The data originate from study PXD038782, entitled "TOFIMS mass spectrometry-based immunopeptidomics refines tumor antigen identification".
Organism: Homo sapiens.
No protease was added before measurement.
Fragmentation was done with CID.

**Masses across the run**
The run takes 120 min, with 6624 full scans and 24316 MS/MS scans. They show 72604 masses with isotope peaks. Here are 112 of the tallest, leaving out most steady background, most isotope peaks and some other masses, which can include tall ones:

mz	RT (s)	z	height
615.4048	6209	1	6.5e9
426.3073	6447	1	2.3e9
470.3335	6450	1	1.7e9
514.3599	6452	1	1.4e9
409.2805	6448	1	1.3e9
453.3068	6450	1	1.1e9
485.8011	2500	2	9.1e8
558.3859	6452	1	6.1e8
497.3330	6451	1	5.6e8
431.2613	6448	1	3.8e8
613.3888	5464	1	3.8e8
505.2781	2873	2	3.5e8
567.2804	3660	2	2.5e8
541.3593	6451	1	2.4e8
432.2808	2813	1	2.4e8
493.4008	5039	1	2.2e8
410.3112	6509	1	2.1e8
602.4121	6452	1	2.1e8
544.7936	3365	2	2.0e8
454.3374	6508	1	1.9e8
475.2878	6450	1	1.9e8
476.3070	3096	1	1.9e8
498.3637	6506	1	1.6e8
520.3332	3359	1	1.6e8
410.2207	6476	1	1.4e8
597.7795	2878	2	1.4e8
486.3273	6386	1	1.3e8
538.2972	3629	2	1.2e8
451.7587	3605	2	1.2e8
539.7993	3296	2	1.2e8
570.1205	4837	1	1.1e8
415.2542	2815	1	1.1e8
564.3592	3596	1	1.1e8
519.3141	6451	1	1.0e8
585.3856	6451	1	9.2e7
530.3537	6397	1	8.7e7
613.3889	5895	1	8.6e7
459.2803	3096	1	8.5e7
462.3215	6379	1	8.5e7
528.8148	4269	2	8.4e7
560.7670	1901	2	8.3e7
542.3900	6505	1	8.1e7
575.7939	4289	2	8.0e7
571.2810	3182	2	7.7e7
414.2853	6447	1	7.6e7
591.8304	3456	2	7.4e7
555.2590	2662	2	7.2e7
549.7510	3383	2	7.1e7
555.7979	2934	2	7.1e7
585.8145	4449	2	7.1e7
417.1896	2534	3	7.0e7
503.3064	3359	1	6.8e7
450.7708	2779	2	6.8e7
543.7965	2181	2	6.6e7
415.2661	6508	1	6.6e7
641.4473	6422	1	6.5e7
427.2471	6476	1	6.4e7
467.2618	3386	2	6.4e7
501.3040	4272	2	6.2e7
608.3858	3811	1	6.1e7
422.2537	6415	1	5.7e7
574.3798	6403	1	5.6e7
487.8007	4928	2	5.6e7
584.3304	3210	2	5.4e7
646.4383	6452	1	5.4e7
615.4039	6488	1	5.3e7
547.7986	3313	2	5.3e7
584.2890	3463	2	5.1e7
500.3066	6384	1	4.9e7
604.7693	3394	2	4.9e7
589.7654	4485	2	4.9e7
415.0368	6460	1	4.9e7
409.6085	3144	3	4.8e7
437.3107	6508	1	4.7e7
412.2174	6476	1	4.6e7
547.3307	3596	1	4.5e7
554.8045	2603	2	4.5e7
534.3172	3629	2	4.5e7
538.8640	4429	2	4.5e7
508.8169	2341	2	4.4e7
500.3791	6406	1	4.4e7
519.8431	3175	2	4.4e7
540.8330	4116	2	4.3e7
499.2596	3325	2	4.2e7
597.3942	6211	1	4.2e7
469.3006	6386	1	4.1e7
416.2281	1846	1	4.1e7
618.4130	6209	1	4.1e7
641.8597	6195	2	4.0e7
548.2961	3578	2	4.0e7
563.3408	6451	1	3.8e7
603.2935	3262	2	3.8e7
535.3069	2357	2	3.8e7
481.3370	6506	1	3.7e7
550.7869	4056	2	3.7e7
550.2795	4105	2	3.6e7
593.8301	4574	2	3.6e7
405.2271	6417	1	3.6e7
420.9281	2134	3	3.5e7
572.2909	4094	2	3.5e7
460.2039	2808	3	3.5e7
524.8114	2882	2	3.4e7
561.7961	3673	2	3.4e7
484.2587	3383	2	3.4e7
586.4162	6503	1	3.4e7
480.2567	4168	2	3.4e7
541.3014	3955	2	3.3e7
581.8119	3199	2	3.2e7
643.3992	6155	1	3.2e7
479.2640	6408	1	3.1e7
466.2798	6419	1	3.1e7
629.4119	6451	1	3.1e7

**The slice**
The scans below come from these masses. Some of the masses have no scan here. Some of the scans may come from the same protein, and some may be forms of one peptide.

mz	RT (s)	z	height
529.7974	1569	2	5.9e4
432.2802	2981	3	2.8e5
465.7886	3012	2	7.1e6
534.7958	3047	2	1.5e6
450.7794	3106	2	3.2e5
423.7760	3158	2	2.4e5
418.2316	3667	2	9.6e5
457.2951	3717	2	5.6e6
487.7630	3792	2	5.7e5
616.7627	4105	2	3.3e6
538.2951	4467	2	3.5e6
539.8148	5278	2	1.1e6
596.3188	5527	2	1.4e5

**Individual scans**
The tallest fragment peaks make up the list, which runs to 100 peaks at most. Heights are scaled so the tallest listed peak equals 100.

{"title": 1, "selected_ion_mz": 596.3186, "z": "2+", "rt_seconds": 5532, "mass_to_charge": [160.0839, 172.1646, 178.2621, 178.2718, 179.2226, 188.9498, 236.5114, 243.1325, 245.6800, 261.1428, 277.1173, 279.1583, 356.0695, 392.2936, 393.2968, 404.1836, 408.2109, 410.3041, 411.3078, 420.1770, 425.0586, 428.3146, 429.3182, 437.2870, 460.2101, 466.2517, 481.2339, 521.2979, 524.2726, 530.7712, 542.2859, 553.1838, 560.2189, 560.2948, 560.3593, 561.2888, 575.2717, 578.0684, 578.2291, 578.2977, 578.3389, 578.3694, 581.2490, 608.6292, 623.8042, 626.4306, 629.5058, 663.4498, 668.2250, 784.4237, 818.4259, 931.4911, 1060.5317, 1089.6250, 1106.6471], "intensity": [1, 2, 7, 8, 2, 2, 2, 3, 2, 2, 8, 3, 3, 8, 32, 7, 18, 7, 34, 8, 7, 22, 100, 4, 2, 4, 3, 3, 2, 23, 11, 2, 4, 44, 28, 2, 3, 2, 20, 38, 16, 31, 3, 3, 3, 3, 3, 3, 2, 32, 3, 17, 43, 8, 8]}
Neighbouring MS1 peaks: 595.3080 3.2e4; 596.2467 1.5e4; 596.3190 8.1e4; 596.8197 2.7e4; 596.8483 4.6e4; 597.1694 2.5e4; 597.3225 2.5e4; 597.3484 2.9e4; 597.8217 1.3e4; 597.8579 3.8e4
Best hit: LPYPEAIFEL - low, 50% or LPYPEAIFEI - low, 50%
The sequence fits with Ile and with Leu.
Source protein: NAD-dependent protein deacetylase sirtuin-3, mitochondrial (SIRT3, Q9NTG7) (or a close relative)
Labelled peaks (best match): 243.13 y2-H2O, 261.14 y2, 408.21 y3, 521.30 y4, 784.42 b7, 818.43 y7, 931.49 b8, 1060.53 b9

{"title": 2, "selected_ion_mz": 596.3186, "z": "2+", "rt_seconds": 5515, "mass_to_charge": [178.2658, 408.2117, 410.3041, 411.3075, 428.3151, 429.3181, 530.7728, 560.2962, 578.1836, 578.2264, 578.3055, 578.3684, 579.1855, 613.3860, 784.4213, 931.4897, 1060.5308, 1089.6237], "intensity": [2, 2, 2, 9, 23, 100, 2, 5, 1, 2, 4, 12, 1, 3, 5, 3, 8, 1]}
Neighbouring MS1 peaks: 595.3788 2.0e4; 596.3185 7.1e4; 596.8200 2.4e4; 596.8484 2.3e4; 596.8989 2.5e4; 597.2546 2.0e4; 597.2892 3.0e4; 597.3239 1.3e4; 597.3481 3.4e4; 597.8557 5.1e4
Best hit: LPYPEAIFEL - low, 45% or LPYPEAIFEI - low, 45%
The sequence fits with Ile and with Leu.
Source protein: NAD-dependent protein deacetylase sirtuin-3, mitochondrial (SIRT3, Q9NTG7) (or a close relative)
Labelled peaks (best match): 408.21 y3, 784.42 b7, 931.49 b8, 1060.53 b9

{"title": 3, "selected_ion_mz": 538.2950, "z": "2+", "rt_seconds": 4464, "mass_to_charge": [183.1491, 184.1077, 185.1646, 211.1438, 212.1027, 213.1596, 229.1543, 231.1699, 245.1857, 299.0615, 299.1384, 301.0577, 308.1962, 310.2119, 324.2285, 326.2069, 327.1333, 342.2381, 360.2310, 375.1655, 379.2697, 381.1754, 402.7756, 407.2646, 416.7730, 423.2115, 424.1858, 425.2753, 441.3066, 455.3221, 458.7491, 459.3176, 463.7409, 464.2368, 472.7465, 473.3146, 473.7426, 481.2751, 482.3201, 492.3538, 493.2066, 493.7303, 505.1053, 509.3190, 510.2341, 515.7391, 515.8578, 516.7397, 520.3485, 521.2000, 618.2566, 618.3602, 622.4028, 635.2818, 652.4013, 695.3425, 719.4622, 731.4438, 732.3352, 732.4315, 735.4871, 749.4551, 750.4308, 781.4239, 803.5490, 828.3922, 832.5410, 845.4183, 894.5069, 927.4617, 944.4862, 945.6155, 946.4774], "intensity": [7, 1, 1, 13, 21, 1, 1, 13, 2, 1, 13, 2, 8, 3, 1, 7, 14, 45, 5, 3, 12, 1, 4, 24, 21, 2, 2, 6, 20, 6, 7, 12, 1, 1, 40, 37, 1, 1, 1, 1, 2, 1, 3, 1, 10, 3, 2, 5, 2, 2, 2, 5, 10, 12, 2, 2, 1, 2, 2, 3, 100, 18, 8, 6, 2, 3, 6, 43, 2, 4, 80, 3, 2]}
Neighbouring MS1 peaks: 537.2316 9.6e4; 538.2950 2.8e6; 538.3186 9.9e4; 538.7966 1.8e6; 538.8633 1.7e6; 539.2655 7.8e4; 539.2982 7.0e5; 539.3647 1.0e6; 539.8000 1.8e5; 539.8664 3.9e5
Best hit: YYPNPPLVL - very high, 99%
Source protein: 5'-nucleotidase domain-containing protein 1 (NT5DC1, Q5TFE4)
Labelled peaks: 213.16 y2-H2O, 231.17 y2, 299.14 a2, 308.20 internal-PPL, 310.21 internal-PLV, 327.13 b2, 375.17 internal-YPN, 407.26 internal-PPLV, 424.19 b3, 441.31 y4, 521.20 b4-NH3, 618.26 b5-NH3, 618.36 internal-PNPPLV, 635.28 b5, 652.40 y6, 732.34 b6, 732.43 y7-NH3, 749.46 y7, 828.39 b7-NH3, 845.42 b7, 927.46 b8-NH3, 944.49 b8
Likely interfering peptide: IPRAALLPLL, charge 2, m/z 538.86; its peaks: 211.14 b2, 245.19 y2, 342.24 y3, 455.32 y4, 509.32 b5, 622.40 b6, 735.49 b7, 832.54 b8

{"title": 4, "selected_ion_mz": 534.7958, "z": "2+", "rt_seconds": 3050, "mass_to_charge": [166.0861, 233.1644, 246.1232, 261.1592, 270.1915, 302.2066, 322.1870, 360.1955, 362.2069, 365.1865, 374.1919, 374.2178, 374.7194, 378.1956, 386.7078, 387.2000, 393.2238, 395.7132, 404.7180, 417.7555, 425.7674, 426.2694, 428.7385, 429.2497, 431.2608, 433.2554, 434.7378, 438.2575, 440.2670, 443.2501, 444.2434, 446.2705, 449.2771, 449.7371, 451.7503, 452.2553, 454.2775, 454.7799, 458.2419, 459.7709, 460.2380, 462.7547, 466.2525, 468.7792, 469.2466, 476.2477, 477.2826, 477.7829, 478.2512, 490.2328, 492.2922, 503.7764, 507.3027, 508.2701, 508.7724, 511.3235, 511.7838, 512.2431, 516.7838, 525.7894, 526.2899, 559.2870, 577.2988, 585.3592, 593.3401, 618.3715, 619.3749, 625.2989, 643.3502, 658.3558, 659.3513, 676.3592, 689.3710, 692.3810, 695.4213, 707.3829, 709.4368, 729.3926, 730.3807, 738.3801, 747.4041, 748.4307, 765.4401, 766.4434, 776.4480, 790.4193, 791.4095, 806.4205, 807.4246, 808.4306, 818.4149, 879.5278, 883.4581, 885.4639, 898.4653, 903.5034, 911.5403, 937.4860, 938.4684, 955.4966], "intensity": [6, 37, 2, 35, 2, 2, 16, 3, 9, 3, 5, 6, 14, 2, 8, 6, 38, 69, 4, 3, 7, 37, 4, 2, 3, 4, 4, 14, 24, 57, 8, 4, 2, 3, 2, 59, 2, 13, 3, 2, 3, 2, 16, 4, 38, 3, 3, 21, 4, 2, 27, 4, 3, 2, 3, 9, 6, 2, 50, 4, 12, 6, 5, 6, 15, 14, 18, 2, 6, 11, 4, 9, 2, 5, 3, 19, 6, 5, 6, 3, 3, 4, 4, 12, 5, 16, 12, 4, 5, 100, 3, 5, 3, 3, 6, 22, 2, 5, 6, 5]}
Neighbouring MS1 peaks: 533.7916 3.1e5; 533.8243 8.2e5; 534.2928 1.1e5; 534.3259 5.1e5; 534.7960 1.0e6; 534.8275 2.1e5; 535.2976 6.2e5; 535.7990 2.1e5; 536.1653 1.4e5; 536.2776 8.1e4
Best hit: IFTNTVARF - very high, 99%
Source protein: A-kinase anchor protein 11 (AKAP11, Q9UKA4)
Labelled peaks: 166.09 y1, 233.16 a2, 261.16 b2, 322.19 y2, 362.21 b3, 393.22 y3, 395.71 y7-H2O++, 404.72 y7++, 443.25 b8-H2O++, 452.26 b8++, 458.24 b4-H2O, 469.25 y8-H2O++, 476.25 b4, 478.25 y8++, 492.29 y4, 525.79 p-H2O++, 559.29 b5-H2O, 577.30 b5, 593.34 y5, 658.36 b6-H2O, 676.36 b6, 689.37 y6-H2O, 707.38 y6, 729.39 b7-H2O, 730.38 b7-NH3, 747.40 b7, 790.42 y7-H2O, 791.41 y7-NH3, 808.43 y7, 903.50 b8, 937.49 y8-H2O, 938.47 y8-NH3, 955.50 y8
Likely interfering peptide: RIYGKFLGL, charge 2, m/z 533.82; its peaks: 270.19 b2, 302.21 y3, 433.26 b3, 449.28 y4, 618.37 b5, 765.44 b6

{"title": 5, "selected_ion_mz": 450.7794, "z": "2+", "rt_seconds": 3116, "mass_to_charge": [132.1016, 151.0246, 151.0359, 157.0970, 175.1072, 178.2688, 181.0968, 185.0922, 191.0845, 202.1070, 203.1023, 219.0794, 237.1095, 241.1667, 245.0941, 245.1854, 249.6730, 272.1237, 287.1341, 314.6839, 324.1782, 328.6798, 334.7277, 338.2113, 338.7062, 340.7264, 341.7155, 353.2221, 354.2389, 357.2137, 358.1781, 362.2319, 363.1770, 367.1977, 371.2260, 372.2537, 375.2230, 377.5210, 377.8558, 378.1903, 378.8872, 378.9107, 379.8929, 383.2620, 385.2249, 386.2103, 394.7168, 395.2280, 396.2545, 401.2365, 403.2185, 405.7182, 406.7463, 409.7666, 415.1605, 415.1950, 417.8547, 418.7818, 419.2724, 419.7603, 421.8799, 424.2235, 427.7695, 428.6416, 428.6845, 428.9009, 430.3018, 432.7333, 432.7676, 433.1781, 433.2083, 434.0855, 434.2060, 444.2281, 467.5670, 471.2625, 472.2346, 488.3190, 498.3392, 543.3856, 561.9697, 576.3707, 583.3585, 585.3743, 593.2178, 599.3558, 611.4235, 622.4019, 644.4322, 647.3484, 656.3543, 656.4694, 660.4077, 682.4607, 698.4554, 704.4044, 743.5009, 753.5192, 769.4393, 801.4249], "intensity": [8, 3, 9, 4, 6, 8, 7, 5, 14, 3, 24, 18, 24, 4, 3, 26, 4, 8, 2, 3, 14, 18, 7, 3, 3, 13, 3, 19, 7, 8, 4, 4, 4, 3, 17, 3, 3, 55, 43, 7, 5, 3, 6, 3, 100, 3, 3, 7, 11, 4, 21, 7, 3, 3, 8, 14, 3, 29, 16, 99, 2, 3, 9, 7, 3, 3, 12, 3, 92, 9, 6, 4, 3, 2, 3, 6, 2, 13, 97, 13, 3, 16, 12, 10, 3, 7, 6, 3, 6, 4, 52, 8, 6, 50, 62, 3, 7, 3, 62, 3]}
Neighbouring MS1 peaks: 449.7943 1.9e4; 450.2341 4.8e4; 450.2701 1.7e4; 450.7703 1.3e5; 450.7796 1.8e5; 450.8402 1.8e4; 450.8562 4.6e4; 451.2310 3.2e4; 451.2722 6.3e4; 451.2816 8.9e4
Best hit: TTSIPLRL - high, 90%
Source protein: Leucine-rich repeat and WD repeat-containing protein 1 (LRWD1, Q9UFC0)
Labelled peaks: 132.10 y1, 175.11 a2, 185.09 b2-H2O, 203.10 b2, 249.67 y4++, 272.12 b3-H2O, 340.73 y6-H2O++, 375.22 a4, 403.22 b4, 498.34 y4, 611.42 y5, 698.46 y6

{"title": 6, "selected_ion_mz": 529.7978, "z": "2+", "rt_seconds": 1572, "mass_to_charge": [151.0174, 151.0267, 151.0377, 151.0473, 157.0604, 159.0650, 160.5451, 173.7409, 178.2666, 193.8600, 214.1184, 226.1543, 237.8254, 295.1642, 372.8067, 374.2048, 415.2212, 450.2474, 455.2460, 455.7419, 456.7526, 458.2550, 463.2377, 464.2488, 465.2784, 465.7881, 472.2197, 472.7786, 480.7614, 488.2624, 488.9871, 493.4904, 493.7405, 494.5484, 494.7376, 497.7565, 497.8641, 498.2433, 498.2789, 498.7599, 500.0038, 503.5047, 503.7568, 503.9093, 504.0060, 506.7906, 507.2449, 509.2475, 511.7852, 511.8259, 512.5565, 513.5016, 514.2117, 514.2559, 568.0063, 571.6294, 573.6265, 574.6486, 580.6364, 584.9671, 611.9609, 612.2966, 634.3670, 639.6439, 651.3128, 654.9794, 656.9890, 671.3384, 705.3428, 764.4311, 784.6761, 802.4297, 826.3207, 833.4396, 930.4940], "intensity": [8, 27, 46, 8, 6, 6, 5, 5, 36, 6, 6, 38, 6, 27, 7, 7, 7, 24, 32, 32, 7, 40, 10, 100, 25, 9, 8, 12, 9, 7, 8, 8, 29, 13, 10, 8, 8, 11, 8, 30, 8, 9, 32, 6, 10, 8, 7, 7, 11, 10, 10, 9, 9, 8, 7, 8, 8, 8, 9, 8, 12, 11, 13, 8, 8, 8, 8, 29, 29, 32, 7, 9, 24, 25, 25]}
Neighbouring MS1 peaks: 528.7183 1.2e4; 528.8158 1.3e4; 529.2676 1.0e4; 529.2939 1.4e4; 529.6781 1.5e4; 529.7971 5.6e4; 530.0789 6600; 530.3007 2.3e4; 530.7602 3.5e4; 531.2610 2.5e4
Best hit: KPKPTPDYL - very high, 99%
Source protein: KH domain-containing RNA-binding protein QKI (QKI, Q96PU8)
Labelled peaks: 226.15 b2, 295.16 y2, 374.20 b7-NH3++, 455.25 b8-H2O++, 455.74 b8-NH3++, 464.25 b8++, 507.24 y4, 705.34 y6, 764.43 b7, 833.44 y7, 930.49 y8

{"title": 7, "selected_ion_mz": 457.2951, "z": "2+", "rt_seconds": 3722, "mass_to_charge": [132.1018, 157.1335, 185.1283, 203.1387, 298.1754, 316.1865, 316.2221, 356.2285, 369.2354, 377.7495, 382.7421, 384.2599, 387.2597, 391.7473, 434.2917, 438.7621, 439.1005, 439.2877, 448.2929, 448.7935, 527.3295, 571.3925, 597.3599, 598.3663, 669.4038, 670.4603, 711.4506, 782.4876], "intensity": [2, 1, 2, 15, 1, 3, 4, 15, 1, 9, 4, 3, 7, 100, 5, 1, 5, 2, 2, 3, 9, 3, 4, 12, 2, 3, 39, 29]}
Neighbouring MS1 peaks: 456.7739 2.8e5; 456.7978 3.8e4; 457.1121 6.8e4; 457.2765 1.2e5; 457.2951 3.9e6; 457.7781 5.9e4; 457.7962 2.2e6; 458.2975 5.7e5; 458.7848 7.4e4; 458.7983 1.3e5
Best hit: RSLGLALAL - low, 45% or REKLALAL - low, 45% or VARSLALAL - very low, 10%
Different peptides fit this precursor.
Source protein: Selenoprotein P (SELENOP, P49908), if the peptide is right
Labelled peaks (best match): 132.10 y1, 185.13 y2-H2O, 203.14 y2, 316.22 y3, 356.23 b7++, 382.74 b8-H2O++, 387.26 y4, 391.75 b8++, 448.29 p-H2O++, 527.33 b5, 598.37 b6, 711.45 b7, 782.49 b8

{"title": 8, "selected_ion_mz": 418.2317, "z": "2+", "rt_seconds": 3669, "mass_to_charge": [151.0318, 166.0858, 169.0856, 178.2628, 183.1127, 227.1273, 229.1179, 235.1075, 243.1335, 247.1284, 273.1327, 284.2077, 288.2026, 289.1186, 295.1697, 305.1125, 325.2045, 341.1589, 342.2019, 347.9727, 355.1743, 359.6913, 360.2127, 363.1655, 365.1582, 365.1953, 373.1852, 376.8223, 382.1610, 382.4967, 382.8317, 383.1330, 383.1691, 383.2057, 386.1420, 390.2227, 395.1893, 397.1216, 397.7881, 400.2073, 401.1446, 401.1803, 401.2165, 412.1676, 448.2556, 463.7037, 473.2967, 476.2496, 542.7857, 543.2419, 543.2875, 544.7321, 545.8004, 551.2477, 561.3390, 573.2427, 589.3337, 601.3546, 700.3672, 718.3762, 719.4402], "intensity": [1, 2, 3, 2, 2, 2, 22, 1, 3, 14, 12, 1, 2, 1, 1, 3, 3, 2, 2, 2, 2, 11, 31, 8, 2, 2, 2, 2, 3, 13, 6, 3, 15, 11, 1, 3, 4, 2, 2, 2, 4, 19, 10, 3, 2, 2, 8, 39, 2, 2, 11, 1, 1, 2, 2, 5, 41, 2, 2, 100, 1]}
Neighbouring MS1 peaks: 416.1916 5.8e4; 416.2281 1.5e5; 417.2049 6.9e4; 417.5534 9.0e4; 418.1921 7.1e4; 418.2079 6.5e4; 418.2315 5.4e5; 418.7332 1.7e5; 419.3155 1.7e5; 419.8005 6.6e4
Best hit: YAGAILEV - high, 90%
Source protein: Selenoprotein F (SELENOF, O60613)
Labelled peaks: 229.12 y2-H2O, 235.11 b2, 243.13 internal-LE, 247.13 y2, 342.20 y3-H2O, 360.21 y3, 363.17 b4, 448.26 a5, 473.30 y4, 476.25 b5, 561.34 a6, 589.33 b6, 601.35 y6, 700.37 b7-H2O, 718.38 b7

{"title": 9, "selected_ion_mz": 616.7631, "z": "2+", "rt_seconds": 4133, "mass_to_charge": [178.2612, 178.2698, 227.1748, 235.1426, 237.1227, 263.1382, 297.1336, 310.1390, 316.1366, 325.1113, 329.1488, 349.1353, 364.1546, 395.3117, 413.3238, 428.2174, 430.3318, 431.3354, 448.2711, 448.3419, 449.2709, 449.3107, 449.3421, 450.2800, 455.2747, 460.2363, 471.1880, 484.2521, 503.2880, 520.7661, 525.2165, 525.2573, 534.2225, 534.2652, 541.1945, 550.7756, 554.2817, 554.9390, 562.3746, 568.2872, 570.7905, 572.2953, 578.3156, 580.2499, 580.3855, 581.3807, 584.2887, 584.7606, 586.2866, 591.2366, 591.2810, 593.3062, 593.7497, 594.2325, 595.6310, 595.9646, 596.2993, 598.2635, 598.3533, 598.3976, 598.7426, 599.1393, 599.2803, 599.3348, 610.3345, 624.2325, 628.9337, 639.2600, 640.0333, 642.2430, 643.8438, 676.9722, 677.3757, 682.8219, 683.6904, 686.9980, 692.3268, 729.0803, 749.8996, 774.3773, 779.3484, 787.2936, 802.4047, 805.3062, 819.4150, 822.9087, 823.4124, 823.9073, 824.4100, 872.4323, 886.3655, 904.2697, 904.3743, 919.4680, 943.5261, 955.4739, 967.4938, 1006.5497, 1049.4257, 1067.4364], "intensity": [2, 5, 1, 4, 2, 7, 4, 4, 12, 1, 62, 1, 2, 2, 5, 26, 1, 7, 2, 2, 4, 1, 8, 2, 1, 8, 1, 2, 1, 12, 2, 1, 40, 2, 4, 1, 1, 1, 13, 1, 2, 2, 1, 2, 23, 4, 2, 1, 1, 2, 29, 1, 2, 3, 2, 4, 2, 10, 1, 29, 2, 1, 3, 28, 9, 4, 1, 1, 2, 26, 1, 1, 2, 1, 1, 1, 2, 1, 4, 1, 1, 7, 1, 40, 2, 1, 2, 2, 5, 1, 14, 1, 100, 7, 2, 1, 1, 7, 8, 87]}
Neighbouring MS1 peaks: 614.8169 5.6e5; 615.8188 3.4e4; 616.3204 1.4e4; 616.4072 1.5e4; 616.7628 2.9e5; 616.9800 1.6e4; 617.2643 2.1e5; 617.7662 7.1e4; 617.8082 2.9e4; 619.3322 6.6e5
Best hit: TYM(ox)ETYVYF - very high, 99%
Source protein: Deoxyribonuclease-1-like 1 (DNASE1L1, P49184)
Labelled peaks: 235.14 internal-YV-CO, 237.12 a2, 263.14 internal-YV, 329.15 y2, 428.22 y3, 541.19 b4, 584.76 p-CH4SO++, 591.28 y4, 624.23 b5-H2O, 642.24 b5, 692.33 y5, 787.29 b6-H2O, 805.31 b6, 886.37 b7-H2O, 904.37 b7, 1049.43 b8-H2O, 1067.44 b8

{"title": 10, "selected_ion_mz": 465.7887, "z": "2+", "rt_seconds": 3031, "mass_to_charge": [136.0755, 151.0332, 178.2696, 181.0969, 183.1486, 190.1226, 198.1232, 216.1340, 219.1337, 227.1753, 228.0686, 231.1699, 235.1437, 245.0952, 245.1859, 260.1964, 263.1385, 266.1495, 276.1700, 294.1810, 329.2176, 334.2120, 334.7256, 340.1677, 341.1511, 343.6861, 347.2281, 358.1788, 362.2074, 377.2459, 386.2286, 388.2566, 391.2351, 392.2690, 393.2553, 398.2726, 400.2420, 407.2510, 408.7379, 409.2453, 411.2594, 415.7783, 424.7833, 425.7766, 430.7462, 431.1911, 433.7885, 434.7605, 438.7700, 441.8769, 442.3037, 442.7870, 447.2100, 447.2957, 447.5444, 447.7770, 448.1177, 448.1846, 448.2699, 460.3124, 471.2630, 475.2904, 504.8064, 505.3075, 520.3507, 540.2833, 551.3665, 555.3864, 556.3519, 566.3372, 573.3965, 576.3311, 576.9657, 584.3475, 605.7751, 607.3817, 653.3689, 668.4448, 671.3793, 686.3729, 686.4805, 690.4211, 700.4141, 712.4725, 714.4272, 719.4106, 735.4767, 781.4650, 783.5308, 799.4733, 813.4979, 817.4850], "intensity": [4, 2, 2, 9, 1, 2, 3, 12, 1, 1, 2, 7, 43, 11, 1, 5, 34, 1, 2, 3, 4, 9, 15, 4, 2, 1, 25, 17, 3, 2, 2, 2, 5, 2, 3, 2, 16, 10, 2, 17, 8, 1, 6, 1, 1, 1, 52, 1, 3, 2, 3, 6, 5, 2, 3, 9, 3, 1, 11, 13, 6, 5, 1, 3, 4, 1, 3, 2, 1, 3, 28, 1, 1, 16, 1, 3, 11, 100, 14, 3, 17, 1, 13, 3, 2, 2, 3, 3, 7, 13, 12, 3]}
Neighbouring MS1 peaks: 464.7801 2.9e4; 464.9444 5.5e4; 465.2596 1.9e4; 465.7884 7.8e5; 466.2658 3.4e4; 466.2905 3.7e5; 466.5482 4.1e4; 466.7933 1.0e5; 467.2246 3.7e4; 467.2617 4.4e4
Best hit: M(ox)PILISKI - very high, 99%
Source protein: Beta-2-syntrophin (SNTB2, Q13425) (or a close relative)
Labelled peaks: 181.10 b2-CH4SO, 245.10 b2, 260.20 y2, 294.18 b3-CH4SO, 329.22 y3-H2O, 340.17 b3-H2O, 347.23 y3, 358.18 b3, 391.24 b7-H2O++, 392.27 y7++, 400.24 b7++, 433.79 p-CH4SO++, 442.30 y4-H2O, 460.31 y4, 471.26 b4, 520.35 b5-CH4SO, 555.39 y5-H2O, 556.35 a5, 566.34 b5-H2O, 573.40 y5, 584.35 b5, 607.38 b6-CH4SO, 653.37 b6-H2O, 671.38 b6, 686.48 y6, 735.48 b7-CH4SO, 781.47 b7-H2O, 783.53 y7, 799.47 b7

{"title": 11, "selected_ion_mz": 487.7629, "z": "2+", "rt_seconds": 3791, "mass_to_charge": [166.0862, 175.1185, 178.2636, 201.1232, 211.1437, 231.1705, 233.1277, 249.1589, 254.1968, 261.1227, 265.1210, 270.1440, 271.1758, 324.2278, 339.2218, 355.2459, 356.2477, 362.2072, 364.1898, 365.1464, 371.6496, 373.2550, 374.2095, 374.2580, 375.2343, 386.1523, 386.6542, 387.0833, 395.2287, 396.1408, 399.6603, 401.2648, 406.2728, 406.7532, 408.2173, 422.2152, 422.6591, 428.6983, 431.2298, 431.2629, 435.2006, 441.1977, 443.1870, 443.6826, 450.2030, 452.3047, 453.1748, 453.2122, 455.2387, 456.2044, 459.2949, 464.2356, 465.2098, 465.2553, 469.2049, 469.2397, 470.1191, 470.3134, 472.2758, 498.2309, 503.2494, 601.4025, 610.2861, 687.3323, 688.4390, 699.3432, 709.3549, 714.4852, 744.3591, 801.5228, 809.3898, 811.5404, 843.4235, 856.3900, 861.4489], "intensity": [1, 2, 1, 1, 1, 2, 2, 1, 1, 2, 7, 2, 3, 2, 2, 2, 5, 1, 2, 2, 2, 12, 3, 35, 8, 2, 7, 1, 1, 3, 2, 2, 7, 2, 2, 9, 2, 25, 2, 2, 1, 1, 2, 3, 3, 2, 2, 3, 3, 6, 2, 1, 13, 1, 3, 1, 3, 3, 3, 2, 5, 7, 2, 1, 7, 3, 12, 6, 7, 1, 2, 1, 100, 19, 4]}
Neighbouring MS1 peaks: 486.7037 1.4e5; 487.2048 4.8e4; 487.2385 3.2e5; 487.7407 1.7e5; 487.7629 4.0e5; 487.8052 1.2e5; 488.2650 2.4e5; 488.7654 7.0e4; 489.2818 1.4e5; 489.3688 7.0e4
Best hit: YPIEPSGVL - very high, 99%
Source protein: KH domain-containing RNA-binding protein QKI (QKI, Q96PU8)
Labelled peaks: 231.17 y2, 233.13 a2, 261.12 b2, 374.21 b3, 472.28 y5, 503.25 b4, 687.33 b6, 744.36 b7, 843.42 b8

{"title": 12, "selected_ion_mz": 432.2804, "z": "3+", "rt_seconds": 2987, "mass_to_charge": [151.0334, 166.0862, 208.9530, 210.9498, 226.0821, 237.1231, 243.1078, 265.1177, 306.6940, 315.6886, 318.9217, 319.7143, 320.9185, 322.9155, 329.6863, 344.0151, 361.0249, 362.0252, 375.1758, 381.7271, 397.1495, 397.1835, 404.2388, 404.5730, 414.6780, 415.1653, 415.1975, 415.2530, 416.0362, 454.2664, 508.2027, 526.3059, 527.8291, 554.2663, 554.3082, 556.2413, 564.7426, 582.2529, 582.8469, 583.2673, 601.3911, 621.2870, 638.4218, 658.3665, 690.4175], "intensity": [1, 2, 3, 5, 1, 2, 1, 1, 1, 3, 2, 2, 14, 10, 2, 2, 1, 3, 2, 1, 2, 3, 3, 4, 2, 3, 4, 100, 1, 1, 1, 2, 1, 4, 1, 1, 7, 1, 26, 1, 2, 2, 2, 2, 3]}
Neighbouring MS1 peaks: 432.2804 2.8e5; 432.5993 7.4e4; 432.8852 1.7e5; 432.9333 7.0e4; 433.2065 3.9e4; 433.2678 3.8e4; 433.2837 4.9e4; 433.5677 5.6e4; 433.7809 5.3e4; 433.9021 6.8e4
Best hit: unknown

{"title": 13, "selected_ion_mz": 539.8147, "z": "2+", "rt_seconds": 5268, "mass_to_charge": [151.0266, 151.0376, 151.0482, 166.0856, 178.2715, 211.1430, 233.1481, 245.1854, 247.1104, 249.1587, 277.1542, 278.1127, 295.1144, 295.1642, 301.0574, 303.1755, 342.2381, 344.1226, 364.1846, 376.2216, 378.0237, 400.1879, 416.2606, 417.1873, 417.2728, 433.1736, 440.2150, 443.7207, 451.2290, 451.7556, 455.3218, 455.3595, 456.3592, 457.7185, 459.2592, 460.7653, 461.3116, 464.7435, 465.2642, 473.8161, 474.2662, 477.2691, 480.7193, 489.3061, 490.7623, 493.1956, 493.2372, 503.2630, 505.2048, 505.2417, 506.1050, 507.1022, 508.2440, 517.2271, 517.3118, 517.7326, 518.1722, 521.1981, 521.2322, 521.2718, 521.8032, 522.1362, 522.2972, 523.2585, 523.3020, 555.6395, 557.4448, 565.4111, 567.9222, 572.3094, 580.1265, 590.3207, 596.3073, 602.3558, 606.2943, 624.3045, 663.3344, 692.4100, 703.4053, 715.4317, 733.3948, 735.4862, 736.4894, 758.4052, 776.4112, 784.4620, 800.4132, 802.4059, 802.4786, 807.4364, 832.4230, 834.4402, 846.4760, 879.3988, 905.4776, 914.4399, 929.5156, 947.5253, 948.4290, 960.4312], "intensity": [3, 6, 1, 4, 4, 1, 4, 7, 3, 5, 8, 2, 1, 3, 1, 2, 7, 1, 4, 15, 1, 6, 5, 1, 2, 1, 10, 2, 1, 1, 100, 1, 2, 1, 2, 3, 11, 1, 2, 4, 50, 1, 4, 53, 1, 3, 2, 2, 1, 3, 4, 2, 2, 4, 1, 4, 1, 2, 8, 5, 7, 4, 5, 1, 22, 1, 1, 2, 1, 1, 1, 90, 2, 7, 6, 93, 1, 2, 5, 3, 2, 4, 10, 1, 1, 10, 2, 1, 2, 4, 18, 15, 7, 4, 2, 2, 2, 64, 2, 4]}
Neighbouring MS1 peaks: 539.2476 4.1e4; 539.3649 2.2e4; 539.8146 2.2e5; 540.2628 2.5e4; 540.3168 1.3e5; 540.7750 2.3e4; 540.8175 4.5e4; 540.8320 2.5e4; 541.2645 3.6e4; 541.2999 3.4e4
Best hit: IYSLM(ox)PLLL - very high, 99%
Source protein: CDK2-associated and cullin domain-containing protein 1 (CACUL1, Q86Y37)
Labelled peaks: 211.14 internal-PL, 245.19 y2, 249.16 a2, 277.15 b2, 364.18 b3, 455.32 y4, 459.26 b4-H2O, 477.27 b4, 596.31 a5, 602.36 y5, 606.29 b5-H2O, 624.30 b5, 784.46 y7-H2O, 802.48 y7, 834.44 b7, 929.52 b8-H2O, 947.53 b8
Likely interfering peptide: IYVLPM(ox)LTI, charge 2, m/z 539.81; its peaks: 233.15 y2, 376.22 b3, 489.31 b4, 590.32 y5, 703.41 y6, 733.39 b6, 846.48 b7

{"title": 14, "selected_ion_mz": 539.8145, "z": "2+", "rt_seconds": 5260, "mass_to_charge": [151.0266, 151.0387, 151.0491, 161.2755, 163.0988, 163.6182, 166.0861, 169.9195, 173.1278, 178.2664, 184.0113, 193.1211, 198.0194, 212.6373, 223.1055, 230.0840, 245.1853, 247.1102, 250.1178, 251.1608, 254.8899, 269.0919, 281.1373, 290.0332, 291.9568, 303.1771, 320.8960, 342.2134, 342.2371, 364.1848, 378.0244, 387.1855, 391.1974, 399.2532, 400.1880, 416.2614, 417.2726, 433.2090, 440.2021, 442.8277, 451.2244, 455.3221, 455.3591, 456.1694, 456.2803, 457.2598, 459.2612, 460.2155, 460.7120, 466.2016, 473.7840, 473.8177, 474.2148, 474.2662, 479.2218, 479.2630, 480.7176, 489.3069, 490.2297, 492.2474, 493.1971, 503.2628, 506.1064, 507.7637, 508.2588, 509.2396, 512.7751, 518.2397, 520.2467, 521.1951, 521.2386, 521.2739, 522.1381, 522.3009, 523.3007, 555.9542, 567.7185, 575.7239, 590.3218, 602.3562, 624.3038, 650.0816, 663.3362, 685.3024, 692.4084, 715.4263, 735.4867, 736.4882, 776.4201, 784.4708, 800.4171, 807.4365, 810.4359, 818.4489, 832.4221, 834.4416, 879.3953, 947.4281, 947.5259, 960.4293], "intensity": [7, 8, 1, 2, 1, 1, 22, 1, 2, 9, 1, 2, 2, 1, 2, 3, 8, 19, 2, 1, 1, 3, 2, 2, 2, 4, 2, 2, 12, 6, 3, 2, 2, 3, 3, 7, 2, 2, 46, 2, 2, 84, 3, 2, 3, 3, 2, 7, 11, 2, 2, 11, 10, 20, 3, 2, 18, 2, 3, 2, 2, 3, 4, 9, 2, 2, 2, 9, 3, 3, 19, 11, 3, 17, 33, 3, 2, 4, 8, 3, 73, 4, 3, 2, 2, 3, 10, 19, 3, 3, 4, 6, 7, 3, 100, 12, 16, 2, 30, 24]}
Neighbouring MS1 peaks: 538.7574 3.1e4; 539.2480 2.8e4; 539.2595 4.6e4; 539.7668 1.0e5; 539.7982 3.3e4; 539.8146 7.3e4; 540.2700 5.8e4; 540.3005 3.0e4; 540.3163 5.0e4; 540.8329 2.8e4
Same precursor as scan 13 and at about the same time. Shared peaks include scan 13's b3, b5, b7, b8, y2, y4 and y5.
Best hit: IYSLM(ox)PLLL - very high, 99%
Source protein: CDK2-associated and cullin domain-containing protein 1 (CACUL1, Q86Y37)
Labelled peaks: 245.19 y2, 364.18 b3, 455.32 y4, 459.26 b4-H2O, 602.36 y5, 624.30 b5, 834.44 b7, 947.53 b8

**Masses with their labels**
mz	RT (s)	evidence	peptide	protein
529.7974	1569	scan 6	KPKPTPDYL	QKI
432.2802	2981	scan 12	unknown	-
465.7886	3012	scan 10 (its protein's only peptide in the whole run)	M(ox)PILISKI	SNTB2 (or a close relative) (rests on one peptide)
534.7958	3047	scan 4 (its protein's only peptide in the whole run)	IFTNTVARF	AKAP11 (rests on one peptide)
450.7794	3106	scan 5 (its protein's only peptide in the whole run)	TTSIPLRL	LRWD1 (rests on one peptide)
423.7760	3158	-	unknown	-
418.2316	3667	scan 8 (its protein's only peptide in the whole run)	YAGAILEV	SELENOF (rests on one peptide)
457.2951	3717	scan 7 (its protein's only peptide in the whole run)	RSLGLALAL (only a guess)	SELENOP, if the peptide is right (rests on one peptide)
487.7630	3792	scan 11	YPIEPSGVL	QKI
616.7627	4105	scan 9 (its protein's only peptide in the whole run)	TYM(ox)ETYVYF	DNASE1L1 (rests on one peptide)
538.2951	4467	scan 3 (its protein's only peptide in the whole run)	YYPNPPLVL	NT5DC1 (rests on one peptide)
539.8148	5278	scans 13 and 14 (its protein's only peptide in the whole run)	IYSLM(ox)PLLL	CACUL1 (rests on one peptide)
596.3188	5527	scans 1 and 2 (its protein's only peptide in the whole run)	LPYPEAIFEL (I or L uncertain)	SIRT3 (or a close relative) (rests on one peptide)

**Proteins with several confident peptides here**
- Scans 6 and 11: 2 peptides of KH domain-containing RNA-binding protein QKI (QKI, Q96PU8). These scans cover residues 10-18 and 303-311 of its 341 residues.